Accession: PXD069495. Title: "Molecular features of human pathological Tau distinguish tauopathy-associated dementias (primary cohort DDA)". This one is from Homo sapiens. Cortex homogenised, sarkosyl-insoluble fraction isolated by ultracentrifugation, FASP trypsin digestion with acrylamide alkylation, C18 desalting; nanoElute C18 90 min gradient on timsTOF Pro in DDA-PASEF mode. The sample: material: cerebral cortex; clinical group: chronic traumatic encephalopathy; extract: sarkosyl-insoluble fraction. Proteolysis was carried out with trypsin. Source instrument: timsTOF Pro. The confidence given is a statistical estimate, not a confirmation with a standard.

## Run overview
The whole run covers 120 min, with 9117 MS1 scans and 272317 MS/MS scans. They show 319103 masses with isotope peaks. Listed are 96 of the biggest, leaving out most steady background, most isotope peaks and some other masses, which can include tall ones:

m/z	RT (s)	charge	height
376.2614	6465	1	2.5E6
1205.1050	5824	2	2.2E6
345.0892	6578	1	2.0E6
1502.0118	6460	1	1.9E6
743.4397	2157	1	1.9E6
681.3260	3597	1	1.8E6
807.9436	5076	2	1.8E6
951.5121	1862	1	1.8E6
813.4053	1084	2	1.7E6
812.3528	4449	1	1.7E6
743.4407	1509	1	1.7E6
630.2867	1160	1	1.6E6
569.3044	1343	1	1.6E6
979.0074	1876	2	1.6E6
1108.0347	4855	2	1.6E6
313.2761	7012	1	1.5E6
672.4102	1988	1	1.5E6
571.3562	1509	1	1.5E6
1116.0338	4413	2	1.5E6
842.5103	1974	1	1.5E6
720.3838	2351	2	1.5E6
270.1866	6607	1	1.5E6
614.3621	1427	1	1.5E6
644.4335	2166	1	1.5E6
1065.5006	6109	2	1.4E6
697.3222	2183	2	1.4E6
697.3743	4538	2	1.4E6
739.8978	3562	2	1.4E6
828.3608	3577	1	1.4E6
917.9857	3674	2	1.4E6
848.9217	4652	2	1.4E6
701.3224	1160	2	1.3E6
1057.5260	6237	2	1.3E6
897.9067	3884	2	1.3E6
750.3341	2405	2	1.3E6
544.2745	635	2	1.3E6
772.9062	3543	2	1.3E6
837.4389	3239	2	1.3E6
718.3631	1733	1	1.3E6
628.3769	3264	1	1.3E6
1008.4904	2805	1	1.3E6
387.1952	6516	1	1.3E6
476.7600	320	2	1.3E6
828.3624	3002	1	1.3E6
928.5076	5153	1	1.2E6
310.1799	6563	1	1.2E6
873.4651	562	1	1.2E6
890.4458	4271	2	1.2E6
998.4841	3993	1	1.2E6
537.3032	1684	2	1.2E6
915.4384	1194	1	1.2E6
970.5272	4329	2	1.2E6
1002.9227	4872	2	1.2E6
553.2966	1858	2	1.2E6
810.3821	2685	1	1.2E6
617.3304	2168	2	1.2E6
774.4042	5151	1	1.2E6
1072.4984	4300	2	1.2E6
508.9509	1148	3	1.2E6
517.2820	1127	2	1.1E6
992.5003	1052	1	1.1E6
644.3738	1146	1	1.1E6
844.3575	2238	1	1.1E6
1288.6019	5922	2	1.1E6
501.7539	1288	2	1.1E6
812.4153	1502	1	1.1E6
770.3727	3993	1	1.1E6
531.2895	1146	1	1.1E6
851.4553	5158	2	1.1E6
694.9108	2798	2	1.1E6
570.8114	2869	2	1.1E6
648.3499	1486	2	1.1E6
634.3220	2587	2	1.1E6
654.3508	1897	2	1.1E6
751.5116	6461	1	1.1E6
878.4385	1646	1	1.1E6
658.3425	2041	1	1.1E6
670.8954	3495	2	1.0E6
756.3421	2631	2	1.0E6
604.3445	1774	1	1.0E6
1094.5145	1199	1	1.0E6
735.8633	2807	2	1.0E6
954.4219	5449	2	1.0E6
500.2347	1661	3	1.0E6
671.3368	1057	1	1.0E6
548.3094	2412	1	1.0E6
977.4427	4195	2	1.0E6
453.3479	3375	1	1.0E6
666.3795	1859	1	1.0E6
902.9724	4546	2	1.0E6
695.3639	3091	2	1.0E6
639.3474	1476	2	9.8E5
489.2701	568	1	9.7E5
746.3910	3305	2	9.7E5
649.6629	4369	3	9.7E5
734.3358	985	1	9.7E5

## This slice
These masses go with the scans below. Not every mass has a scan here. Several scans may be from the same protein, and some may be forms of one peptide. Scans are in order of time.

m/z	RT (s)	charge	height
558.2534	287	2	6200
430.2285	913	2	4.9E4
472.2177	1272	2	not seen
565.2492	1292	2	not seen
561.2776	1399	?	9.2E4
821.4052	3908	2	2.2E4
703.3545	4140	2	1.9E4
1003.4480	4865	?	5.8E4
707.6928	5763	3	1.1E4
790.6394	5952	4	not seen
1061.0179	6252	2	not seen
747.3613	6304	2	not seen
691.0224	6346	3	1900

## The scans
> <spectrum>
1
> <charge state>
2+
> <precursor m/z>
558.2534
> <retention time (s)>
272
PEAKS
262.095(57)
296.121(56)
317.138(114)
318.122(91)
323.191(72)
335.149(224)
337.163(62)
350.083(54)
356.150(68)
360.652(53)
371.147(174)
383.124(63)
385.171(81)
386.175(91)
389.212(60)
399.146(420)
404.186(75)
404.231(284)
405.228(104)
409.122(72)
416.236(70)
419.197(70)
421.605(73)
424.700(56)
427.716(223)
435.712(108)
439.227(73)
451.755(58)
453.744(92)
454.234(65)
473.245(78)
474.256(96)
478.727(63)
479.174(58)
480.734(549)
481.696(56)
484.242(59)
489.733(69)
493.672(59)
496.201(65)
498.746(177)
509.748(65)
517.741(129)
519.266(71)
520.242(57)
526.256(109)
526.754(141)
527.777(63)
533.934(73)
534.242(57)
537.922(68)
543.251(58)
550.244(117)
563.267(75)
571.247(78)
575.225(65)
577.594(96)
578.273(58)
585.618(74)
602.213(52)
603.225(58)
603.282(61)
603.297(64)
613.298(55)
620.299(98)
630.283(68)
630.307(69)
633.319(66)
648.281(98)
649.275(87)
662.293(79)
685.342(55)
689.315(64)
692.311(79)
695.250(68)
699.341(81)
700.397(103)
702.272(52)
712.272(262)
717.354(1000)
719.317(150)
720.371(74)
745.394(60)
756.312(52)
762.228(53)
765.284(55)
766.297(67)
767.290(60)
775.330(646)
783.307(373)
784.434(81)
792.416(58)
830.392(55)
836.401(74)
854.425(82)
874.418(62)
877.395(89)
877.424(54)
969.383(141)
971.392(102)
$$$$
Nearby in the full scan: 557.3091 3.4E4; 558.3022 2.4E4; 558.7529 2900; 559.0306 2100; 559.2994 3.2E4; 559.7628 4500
Candidate sequences: {"M(ox)NHPTDAWK": "98%"}
Source protein: Clathrin heavy chain 1 (CLTC, Q00610)
Peak assignments:
404.231  y_3+ +AWK
519.266  y_4+ +D
620.299  y_5+ +T
717.354  y_6+ +P
854.425  y_7+ +H
427.716  y_7++
399.146  b_3+ +M(ox)NH
496.201  b_4+ +P
712.272  b_6+ +TD
783.307  b_7+ +A
969.383  b_8+ +W
603.282  y_5-NH3+
699.341  y_6-H2O+
836.401  y_7-H2O+
419.197  y_7-NH3++
335.149  b_3-CH4SO+
479.174  b_4-NH3+
695.250  b_6-NH3+
719.317  b_7-CH4SO+
765.284  b_7-H2O+
766.297  b_7-NH3+
371.147  a_3+
526.256  prec-CH4SO++
385.171  int(PTDA)
526.754  prec-CH4SO++ 13C

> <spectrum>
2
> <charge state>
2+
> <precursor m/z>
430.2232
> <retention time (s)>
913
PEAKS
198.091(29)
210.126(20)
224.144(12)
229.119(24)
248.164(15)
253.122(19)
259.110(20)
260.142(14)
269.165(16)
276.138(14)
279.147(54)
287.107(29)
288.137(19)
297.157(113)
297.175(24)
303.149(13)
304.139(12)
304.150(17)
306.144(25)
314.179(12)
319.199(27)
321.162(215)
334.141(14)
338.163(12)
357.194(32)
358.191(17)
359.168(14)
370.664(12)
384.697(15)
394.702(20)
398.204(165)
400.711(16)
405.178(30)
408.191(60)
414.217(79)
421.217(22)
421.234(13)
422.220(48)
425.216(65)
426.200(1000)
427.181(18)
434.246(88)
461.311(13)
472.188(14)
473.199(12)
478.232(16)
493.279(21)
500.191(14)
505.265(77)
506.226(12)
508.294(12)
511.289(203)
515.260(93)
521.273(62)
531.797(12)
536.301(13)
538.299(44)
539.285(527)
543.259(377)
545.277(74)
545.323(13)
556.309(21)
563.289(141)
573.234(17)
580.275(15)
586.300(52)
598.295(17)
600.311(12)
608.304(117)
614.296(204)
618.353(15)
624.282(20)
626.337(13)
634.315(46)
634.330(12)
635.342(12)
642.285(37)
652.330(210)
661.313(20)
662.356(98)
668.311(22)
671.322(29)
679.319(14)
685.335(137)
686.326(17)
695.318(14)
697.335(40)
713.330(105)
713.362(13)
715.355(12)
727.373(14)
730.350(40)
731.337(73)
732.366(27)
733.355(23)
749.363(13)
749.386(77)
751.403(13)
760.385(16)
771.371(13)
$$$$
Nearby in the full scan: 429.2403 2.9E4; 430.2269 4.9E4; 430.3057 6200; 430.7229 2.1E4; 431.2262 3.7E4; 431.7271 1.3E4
Candidate sequences: {"QS(-h2o)VELC(pam)K": "70%"}
Source protein: Clathrin heavy chain 1 (CLTC, Q00610) (or a close relative), if the peptide is right
Peak assignments:
321.162  y_2+ +C(pam)K
434.246  y_3+ +L
563.289  y_4+ +E
662.356  y_5+ +V
198.091  b_2+ +QS(-h2o)
297.157  b_3+ +V
426.200  b_4+ +E
539.285  b_5+ +L
713.330  b_6+ +C(pam)
303.149  y_2-H2O+
545.277  y_4-H2O+
713.362  y_6-H2O+
279.147  b_3-H2O+
408.191  b_4-H2O+
521.273  b_5-H2O+
695.318  b_6-H2O+
269.165  a_3+
398.204  a_4+
511.289  a_5+
685.335  a_6+
421.217  prec-H2O++
229.119  int(VE)
260.142  int(LC(pam)-CO)
288.137  int(LC(pam))

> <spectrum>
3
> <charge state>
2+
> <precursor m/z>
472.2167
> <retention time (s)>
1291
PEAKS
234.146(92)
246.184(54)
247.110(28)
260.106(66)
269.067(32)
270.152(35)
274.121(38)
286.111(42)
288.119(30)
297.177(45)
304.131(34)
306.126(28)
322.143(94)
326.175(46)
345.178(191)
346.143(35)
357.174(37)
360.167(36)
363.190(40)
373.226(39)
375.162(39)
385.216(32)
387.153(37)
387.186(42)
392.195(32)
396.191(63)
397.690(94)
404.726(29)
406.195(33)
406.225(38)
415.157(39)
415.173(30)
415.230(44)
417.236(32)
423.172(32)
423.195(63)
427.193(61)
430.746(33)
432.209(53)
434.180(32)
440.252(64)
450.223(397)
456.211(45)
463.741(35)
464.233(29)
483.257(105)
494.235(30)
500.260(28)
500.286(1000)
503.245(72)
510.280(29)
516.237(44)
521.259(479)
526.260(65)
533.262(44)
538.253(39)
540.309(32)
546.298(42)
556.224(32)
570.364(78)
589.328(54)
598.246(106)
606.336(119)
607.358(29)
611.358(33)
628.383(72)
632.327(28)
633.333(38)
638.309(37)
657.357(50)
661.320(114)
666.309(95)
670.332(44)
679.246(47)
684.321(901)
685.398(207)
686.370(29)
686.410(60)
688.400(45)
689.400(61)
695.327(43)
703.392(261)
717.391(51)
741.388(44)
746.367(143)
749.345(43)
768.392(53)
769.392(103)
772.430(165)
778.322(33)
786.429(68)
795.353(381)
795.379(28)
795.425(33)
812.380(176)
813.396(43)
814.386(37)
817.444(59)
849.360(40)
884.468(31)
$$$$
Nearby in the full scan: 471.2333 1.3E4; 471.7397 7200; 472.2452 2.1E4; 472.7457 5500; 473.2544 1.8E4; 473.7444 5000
Candidate sequences: {"MQYASESK": "99%"}
Source protein: Clathrin heavy chain 1 (CLTC, Q00610)
Peak assignments:
234.146  y_2+ +SK
363.190  y_3+ +E
450.223  y_4+ +S
521.259  y_5+ +A
684.321  y_6+ +Y
812.380  y_7+ +Q
260.106  b_2+ +MQ
423.172  b_3+ +Y
345.178  y_3-H2O+
432.209  y_4-H2O+
503.245  y_5-H2O+
666.309  y_6-H2O+
795.353  y_7-NH3+
397.690  y_7-H2O++
288.119  int(ASE)
304.131  int(YAS-H2O)
322.143  int(YAS)

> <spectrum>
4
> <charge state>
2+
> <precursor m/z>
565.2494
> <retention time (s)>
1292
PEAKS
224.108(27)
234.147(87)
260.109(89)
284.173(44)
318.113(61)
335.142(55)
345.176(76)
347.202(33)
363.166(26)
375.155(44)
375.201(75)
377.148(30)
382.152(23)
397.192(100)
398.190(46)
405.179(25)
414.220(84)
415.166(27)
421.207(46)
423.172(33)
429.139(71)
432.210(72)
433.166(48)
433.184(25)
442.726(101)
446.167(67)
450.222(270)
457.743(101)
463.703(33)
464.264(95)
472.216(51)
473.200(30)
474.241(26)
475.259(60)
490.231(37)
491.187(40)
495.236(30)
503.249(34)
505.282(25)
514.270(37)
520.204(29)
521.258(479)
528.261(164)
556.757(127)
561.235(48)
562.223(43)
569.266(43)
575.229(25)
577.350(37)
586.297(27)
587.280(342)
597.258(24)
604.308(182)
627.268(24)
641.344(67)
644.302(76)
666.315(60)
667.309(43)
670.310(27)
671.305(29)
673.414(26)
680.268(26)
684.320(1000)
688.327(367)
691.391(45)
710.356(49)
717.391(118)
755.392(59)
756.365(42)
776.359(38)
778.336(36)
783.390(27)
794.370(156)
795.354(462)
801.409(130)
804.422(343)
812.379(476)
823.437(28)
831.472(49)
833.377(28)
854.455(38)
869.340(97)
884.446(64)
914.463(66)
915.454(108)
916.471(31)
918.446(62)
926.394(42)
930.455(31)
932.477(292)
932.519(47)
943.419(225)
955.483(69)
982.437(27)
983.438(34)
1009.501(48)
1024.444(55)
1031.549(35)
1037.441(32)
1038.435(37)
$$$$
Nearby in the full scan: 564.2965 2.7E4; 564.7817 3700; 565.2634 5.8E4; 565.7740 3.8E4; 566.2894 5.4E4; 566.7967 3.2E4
Compared with scan 3, the neutral mass is about 186.07 Da heavier. Recurring here: scan 3's y_2+, y_4+, y_5+, y_6+ and y_7+. Shifted by that mass: that scan's b_2+ to 446.167 (b_4+ here).
Candidate sequences: {"DAMQYASESK": "99%"}
Source protein: Clathrin heavy chain 1 (CLTC, Q00610)
Peak assignments:
234.147  y_2+ +SK
450.222  y_4+ +SE
521.258  y_5+ +A
684.320  y_6+ +Y
812.379  y_7+ +Q
943.419  y_8+ +M
472.216  y_8++
318.113  b_3+ +DAM
446.167  b_4+ +Q
680.268  b_6+ +YA
345.176  y_3-H2O+
432.210  y_4-H2O+
503.249  y_5-H2O+
666.315  y_6-H2O+
794.370  y_7-H2O+
795.354  y_7-NH3+
926.394  y_8-NH3+
463.703  y_8-NH3++
429.139  b_4-NH3+
260.109  int(MQ)
363.166  int(QYA)
375.155  int(ASES)
423.172  int(MQY)

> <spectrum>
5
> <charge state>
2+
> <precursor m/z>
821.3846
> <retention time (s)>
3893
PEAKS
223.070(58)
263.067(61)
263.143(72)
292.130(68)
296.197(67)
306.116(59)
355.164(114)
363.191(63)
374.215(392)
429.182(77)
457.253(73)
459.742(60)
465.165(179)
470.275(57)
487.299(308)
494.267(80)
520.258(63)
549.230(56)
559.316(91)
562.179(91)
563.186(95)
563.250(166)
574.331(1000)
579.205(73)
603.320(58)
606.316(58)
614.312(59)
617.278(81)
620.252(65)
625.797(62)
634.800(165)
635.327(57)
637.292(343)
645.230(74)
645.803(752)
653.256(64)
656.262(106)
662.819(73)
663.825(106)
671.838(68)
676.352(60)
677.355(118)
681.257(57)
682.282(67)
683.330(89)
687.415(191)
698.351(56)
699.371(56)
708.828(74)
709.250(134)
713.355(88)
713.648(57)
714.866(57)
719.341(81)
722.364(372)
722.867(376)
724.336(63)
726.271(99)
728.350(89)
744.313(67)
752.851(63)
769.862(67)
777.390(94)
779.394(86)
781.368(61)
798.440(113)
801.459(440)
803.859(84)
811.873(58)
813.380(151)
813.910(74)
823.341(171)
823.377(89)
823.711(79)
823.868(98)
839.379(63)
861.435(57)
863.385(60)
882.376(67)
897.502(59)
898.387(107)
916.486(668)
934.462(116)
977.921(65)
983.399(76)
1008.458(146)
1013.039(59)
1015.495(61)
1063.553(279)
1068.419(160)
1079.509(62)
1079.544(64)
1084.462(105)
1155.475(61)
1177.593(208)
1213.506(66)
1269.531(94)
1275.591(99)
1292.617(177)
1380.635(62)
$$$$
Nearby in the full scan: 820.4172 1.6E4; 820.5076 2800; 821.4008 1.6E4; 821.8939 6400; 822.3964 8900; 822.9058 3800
Candidate sequences: {"DAYDNFDNISLAQR": "99%"}
Source protein: Clathrin heavy chain 1 (CLTC, Q00610)
Peak assignments:
374.215  y_3+ +AQR
487.299  y_4+ +L
574.331  y_5+ +S
687.415  y_6+ +I
801.459  y_7+ +N
916.486  y_8+ +D
1063.553  y_9+ +F
1177.593  y_10+ +N
1292.617  y_11+ +D
728.350  y_12++ +Y
465.165  b_4+
579.205  b_5+ +N
726.271  b_6+ +F
1068.419  b_9+ +DNI
470.275  y_4-NH3+
1275.591  y_11-NH3+
719.341  y_12-H2O++
562.179  b_5-NH3+
709.250  b_6-NH3+

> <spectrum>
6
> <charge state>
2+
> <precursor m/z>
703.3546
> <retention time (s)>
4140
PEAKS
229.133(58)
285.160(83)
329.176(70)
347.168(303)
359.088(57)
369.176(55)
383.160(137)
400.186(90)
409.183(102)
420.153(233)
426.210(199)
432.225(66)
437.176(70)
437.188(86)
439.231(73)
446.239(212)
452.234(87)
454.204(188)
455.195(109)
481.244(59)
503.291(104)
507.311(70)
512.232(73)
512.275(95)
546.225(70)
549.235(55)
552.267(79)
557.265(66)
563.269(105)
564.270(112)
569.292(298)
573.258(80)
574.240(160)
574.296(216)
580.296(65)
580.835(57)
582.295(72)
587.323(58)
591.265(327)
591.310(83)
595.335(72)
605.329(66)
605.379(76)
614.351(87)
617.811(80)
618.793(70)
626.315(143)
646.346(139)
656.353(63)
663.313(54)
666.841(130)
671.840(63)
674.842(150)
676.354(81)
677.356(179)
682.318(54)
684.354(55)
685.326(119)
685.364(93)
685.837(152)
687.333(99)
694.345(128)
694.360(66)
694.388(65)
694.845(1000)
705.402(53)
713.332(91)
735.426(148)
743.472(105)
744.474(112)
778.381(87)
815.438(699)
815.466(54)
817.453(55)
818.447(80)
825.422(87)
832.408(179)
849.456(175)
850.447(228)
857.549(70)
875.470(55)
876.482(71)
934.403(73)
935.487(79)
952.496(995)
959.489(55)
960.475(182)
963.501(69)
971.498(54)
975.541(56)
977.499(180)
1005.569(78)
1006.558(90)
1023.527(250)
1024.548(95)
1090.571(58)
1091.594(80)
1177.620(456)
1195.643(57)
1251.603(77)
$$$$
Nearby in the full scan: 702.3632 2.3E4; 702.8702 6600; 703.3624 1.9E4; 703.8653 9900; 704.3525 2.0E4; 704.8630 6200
Candidate sequences: {"GPNNAHIQQVGDR": "99%"}
Source protein: Clathrin heavy chain 1 (CLTC, Q00610) (or a close relative)
Peak assignments:
347.168  y_3+ +GDR
446.239  y_4+ +V
574.296  y_5+ +Q
815.438  y_7+ +IQ
952.496  y_8+ +H
1023.527  y_9+ +A
512.275  y_9++
569.292  y_10++ +N
1251.603  y_11+ +N
626.315  y_11++
674.842  y_12++ +P
454.204  b_5+
591.265  b_6+ +H
832.408  b_8+ +IQ
960.475  b_9+ +Q
557.265  y_5-NH3+
684.354  y_6-H2O+
685.326  y_6-NH3+
437.176  b_5-NH3+
573.258  b_6-H2O+
574.240  b_6-NH3+
687.333  b_7-NH3+
426.210  a_5+
563.269  a_6+
694.345  prec-H2O++
694.845  prec-NH3++
400.186  int(QVGD)
437.188  int(NNAH)

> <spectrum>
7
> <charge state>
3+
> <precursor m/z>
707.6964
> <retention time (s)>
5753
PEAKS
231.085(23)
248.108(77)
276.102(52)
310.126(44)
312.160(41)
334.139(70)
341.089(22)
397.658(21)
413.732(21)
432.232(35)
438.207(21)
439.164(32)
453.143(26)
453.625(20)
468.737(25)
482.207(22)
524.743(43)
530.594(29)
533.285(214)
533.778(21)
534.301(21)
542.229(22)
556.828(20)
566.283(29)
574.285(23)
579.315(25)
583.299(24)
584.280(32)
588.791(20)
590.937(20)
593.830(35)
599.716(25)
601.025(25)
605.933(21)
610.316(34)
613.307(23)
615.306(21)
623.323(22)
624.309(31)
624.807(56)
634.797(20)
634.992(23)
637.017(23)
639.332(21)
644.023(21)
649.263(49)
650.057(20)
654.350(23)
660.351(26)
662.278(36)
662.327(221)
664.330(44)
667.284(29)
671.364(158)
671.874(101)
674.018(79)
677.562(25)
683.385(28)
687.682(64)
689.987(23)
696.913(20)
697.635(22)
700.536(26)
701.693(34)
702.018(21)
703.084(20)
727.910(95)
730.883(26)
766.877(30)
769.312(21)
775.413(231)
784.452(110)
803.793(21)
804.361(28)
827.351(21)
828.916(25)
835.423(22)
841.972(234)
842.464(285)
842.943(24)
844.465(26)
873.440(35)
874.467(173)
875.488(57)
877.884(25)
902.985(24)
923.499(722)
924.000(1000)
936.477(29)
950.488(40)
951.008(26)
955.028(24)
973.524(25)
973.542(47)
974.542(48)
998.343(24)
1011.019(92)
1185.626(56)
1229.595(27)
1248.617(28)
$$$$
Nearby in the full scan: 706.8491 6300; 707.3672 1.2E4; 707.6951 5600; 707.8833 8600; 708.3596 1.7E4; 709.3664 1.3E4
Candidate sequences: {"TC(pam)YDLLRPDVVLETAWR": "99%"}
Source protein: Clathrin heavy chain 1 (CLTC, Q00610)
Peak assignments:
432.232  y_3+ +AWR
533.285  y_4+ +T
662.327  y_5+ +E
775.413  y_6+ +L
874.467  y_7+ +V
973.542  y_8+ +V
1185.626  y_10+ +PD
671.364  y_11++ +R
727.910  y_12++ +L
784.452  y_13++ +L
841.972  y_14++ +D
923.499  y_15++ +Y
674.018  y_16+++ +C(pam)
276.102  b_2+ +TC(pam)
439.164  b_3+ +Y
667.284  b_5+ +DL
936.477  b_7+ +LR
468.737  b_7++
624.309  b_10++ +PDV
649.263  b_5-H2O+
1229.595  b_10-H2O+
615.306  b_10-H2O++
248.108  a_2+
701.693  prec-H2O+++
702.018  prec-NH3+++
453.143  int(C(pam)YD)
924.000  y_15++ 13C
974.542  y_8+ 13C

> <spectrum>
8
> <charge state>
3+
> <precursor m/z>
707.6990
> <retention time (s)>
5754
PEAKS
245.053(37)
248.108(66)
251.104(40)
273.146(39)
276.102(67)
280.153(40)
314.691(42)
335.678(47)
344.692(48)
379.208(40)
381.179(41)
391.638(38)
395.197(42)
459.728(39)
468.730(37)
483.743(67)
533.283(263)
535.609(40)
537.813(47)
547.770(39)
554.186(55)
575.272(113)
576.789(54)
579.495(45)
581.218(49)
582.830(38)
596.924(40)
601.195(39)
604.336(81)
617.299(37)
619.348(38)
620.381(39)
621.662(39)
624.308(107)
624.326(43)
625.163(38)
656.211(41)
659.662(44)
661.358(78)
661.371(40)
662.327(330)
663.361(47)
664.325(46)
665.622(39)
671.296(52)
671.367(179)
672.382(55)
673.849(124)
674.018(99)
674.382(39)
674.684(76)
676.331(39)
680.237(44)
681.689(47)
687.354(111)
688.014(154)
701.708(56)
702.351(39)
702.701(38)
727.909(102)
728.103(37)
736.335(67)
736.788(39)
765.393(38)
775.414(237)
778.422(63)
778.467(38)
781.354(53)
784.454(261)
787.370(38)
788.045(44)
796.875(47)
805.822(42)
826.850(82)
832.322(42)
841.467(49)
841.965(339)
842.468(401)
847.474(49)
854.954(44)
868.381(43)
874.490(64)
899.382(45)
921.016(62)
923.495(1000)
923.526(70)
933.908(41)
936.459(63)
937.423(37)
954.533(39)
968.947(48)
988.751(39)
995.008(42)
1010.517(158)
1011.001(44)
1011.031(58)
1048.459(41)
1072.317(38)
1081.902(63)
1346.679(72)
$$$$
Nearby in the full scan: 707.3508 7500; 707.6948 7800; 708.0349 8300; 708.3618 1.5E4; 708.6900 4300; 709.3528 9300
Same precursor as scan 7 and at about the same time. Shared peaks include scan 7's y_5+, y_6+, y_11++, y_12++, y_13++, y_14++, y_15++ and y_16+++.
Candidate sequences: {"TC(pam)YDLLRPDVVLETAWR": "99%"}
Source protein: Clathrin heavy chain 1 (CLTC, Q00610)
Peak assignments:
533.283  y_4+
662.327  y_5+ +E
775.414  y_6+ +L
874.490  y_7+ +V
671.367  y_11++
727.909  y_12++ +L
784.454  y_13++ +L
841.965  y_14++ +D
923.495  y_15++ +Y
1010.517  y_16++ +C(pam)
674.018  y_16+++
276.102  b_2+ +TC(pam)
554.186  b_4+ +YD
936.459  b_7+ +LLR
468.730  b_7++
624.308  b_10++ +PDV
1346.679  b_11+ +V
673.849  b_11++
379.208  y_6-H2O++
459.728  b_7-H2O++
248.108  a_2+
842.468  y_14++ 13C

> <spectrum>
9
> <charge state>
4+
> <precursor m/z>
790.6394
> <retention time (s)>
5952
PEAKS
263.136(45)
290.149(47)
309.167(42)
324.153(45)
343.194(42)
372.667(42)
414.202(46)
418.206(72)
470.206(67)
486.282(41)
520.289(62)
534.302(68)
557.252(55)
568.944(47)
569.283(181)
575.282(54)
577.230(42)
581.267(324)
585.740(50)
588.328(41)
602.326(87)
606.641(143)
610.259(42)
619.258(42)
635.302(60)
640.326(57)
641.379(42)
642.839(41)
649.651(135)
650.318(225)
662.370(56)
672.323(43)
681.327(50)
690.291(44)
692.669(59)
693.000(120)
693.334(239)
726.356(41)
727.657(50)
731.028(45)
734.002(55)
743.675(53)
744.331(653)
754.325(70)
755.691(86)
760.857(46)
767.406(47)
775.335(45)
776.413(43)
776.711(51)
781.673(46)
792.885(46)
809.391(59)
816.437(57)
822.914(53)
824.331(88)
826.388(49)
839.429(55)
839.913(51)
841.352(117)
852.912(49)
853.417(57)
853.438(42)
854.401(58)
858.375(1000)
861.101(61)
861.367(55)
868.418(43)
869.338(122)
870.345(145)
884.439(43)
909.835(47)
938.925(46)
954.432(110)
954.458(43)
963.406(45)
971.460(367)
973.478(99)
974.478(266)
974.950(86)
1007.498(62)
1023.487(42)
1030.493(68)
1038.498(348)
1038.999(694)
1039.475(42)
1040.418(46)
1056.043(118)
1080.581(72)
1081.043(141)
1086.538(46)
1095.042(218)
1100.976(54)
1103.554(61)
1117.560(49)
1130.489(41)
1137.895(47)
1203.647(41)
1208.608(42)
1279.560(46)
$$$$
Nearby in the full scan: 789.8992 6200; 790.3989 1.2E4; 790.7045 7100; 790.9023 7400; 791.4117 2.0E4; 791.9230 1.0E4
Candidate sequences: {"LAQM(ox)C(pam)GLHIVVHADELEELINYYQDR": "90%"}
Source protein: Clathrin heavy chain 1 (CLTC, Q00610)
Peak assignments:
290.149  y_2+ +DR
418.206  y_3+ +Q
581.267  y_4+ +Y
744.331  y_5+ +Y
372.667  y_5++
858.375  y_6+ +N
971.460  y_7+ +I
792.885  y_12++
954.432  y_15++ +HAD
852.912  b_15++
568.944  b_15+++
606.641  b_16+++ +L
649.651  b_17+++ +E
1038.498  b_18++ +E
692.669  b_18+++
1095.042  b_19++ +L
1208.608  b_21++ +IN
841.352  y_6-NH3+
1086.538  b_19-NH3++
693.000  b_18+++ 13C
693.334  b_18+++ 13C2
853.417  b_15++ 13C
1038.999  b_18++ 13C

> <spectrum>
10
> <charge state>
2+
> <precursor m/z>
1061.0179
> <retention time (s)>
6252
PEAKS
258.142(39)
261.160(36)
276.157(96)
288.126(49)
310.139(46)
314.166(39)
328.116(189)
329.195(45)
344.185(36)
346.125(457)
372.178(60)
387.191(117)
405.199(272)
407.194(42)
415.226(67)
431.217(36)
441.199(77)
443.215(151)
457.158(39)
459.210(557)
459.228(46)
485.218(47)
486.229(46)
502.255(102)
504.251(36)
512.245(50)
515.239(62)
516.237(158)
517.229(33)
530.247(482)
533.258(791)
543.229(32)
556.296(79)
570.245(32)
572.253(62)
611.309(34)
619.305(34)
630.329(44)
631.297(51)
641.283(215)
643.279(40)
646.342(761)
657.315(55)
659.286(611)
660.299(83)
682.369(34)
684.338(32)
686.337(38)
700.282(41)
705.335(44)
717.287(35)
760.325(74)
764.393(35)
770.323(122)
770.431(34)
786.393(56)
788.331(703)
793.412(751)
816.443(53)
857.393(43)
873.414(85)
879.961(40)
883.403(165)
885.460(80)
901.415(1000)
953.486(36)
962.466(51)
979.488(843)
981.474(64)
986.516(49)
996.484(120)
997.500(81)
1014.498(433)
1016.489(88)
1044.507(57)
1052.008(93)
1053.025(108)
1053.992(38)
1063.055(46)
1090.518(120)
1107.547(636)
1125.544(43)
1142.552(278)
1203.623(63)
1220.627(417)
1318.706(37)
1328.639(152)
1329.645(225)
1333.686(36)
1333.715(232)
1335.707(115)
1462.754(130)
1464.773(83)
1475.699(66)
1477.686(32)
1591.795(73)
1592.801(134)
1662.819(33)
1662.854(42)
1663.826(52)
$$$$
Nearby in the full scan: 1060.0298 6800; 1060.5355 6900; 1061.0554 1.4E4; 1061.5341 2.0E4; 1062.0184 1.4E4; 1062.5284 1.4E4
Candidate sequences: {"DTELAEELLQWFLQEEK": "99%"}
Source protein: Clathrin heavy chain 1 (CLTC, Q00610)
Peak assignments:
276.157  y_2+ +EK
405.199  y_3+ +E
533.258  y_4+ +Q
646.342  y_5+ +L
793.412  y_6+ +F
979.488  y_7+ +W
1107.547  y_8+ +Q
1220.627  y_9+ +L
1333.715  y_10+ +L
1462.754  y_11+ +E
1591.795  y_12+ +E
1662.854  y_13+ +A
346.125  b_3+ +DTE
459.210  b_4+ +L
530.247  b_5+ +A
659.286  b_6+ +E
788.331  b_7+ +E
901.415  b_8+ +L
1014.498  b_9+ +L
1142.552  b_10+ +Q
1328.639  b_11+ +W
1475.699  b_12+ +F
258.142  y_2-H2O+
387.191  y_3-H2O+
515.239  y_4-H2O+
516.237  y_4-NH3+
962.466  y_7-NH3+
1090.518  y_8-NH3+
1203.623  y_9-NH3+
879.961  y_14-NH3++
328.116  b_3-H2O+
441.199  b_4-H2O+
641.283  b_6-H2O+
770.323  b_7-H2O+
883.403  b_8-H2O+
996.484  b_9-H2O+
1125.544  b_10-NH3+
431.217  a_4+
502.255  a_5+
631.297  a_6+
1052.008  prec-H2O++
261.160  int(FL)
372.178  int(EEL)
443.215  int(ELAE)
1329.645  b_11+ 13C
1592.801  y_12+ 13C

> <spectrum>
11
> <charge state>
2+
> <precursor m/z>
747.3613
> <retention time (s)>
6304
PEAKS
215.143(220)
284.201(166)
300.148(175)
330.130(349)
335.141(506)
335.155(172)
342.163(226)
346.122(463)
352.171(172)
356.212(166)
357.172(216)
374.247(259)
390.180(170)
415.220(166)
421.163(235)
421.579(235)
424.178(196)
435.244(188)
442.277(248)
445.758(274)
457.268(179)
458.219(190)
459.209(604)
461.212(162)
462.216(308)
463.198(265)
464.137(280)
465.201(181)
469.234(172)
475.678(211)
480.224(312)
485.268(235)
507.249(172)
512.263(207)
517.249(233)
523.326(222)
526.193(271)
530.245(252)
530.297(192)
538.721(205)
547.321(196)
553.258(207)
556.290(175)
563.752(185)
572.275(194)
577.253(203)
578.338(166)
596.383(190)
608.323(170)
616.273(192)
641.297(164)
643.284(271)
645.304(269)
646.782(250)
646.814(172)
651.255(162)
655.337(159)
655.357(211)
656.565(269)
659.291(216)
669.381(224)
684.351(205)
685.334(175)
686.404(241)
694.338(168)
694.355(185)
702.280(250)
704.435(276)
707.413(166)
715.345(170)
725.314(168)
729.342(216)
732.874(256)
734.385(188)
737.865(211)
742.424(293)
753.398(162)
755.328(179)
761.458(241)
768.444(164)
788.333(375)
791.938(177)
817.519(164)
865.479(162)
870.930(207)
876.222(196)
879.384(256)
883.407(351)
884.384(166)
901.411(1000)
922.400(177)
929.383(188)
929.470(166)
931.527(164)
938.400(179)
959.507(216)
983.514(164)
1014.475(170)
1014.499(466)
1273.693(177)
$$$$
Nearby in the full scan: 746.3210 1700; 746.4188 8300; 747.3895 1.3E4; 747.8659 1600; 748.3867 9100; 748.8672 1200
Relative to scan 10, this peptide measures about 627.31 Da lighter. The peaks in common include scan 10's b_3+, b_4+, b_5+, b_6+, b_7+, b_8+ and b_9+. Shifted by that mass: that scan's y_7+ to 352.171 (y_2+ here), y_8+ to 480.224 (y_3+ here).
Candidate sequences: {"DTELAEELLQWF": "99%"}
Source protein: Clathrin heavy chain 1 (CLTC, Q00610)
Peak assignments:
352.171  y_2+ +WF
480.224  y_3+ +Q
346.122  b_3+ +DTE
459.209  b_4+ +L
530.245  b_5+ +A
659.291  b_6+ +E
788.333  b_7+ +E
901.411  b_8+ +L
1014.499  b_9+ +L
462.216  y_3-H2O+
463.198  y_3-NH3+
883.407  b_8-H2O+

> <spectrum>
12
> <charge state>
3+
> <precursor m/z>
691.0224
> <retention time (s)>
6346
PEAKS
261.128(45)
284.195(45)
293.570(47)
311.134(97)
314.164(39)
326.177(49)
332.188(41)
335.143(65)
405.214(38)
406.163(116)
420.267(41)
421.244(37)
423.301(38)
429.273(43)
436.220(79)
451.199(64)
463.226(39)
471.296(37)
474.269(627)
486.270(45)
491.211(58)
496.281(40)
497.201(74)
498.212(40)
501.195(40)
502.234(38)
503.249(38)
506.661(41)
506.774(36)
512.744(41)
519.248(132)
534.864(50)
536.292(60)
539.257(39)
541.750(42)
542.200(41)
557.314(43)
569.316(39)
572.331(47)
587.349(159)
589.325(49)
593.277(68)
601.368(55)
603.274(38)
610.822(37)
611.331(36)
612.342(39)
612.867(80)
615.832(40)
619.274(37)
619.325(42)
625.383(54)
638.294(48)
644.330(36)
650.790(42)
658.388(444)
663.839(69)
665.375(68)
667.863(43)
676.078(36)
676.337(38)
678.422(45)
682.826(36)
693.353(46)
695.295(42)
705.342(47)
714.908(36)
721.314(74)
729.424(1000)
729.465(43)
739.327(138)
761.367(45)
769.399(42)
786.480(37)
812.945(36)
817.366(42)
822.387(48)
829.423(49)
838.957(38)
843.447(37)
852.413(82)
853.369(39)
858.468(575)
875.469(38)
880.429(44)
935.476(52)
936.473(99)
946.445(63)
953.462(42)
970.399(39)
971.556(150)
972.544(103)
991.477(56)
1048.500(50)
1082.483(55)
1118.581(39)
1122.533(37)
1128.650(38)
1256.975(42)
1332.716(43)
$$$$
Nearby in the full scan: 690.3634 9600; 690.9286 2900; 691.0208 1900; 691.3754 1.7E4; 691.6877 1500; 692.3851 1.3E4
Candidate sequences: {"GYFEELITM(ox)LEAALGLER": "99%"}
Source protein: Clathrin heavy chain 1 (CLTC, Q00610)
Peak assignments:
474.269  y_4+
587.349  y_5+ +L
658.388  y_6+ +A
729.424  y_7+ +A
858.468  y_8+ +E
971.556  y_9+ +L
1118.581  y_10+ +M(ox)
1332.716  y_12+ +IT
497.201  b_4+
739.327  b_6+ +EL
852.413  b_7+ +I
953.462  b_8+ +T
843.447  y_15-H2O++
721.314  b_6-H2O+
1082.483  b_9-H2O+
261.128  int(M(ox)L)
284.195  int(LGL)
406.163  int(FEE)
519.248  int(FEEL)

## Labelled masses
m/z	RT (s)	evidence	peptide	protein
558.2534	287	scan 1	M(ox)NHPTDAWK	CLTC
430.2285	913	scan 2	QS(-h2o)VELC(pam)K (uncertain)	CLTC (or a close relative), if the peptide is right
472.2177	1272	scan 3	MQYASESK	CLTC
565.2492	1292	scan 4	DAMQYASESK	CLTC
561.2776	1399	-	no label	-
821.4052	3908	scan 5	DAYDNFDNISLAQR	CLTC
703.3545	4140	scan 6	GPNNAHIQQVGDR	CLTC (or a close relative)
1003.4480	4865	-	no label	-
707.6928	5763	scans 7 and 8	TC(pam)YDLLRPDVVLETAWR	CLTC
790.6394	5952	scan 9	LAQM(ox)C(pam)GLHIVVHADELEELINYYQDR	CLTC
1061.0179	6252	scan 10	DTELAEELLQWFLQEEK	CLTC
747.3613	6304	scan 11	DTELAEELLQWF	CLTC
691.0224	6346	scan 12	GYFEELITM(ox)LEAALGLER	CLTC

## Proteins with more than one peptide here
- Scans 1, 3, 4, 5, 6, 7, 8, 9, 10, 11 and 12: 10 peptides of Clathrin heavy chain 1 (CLTC, Q00610). These scans cover residues 1192-1204, 1268-1311, 1379-1387, 1485-1498, 1536-1562 and 1572-1588 of its 1675 residues. 1 of the peptides could also come from a close relative. Scan 2 may belong here too.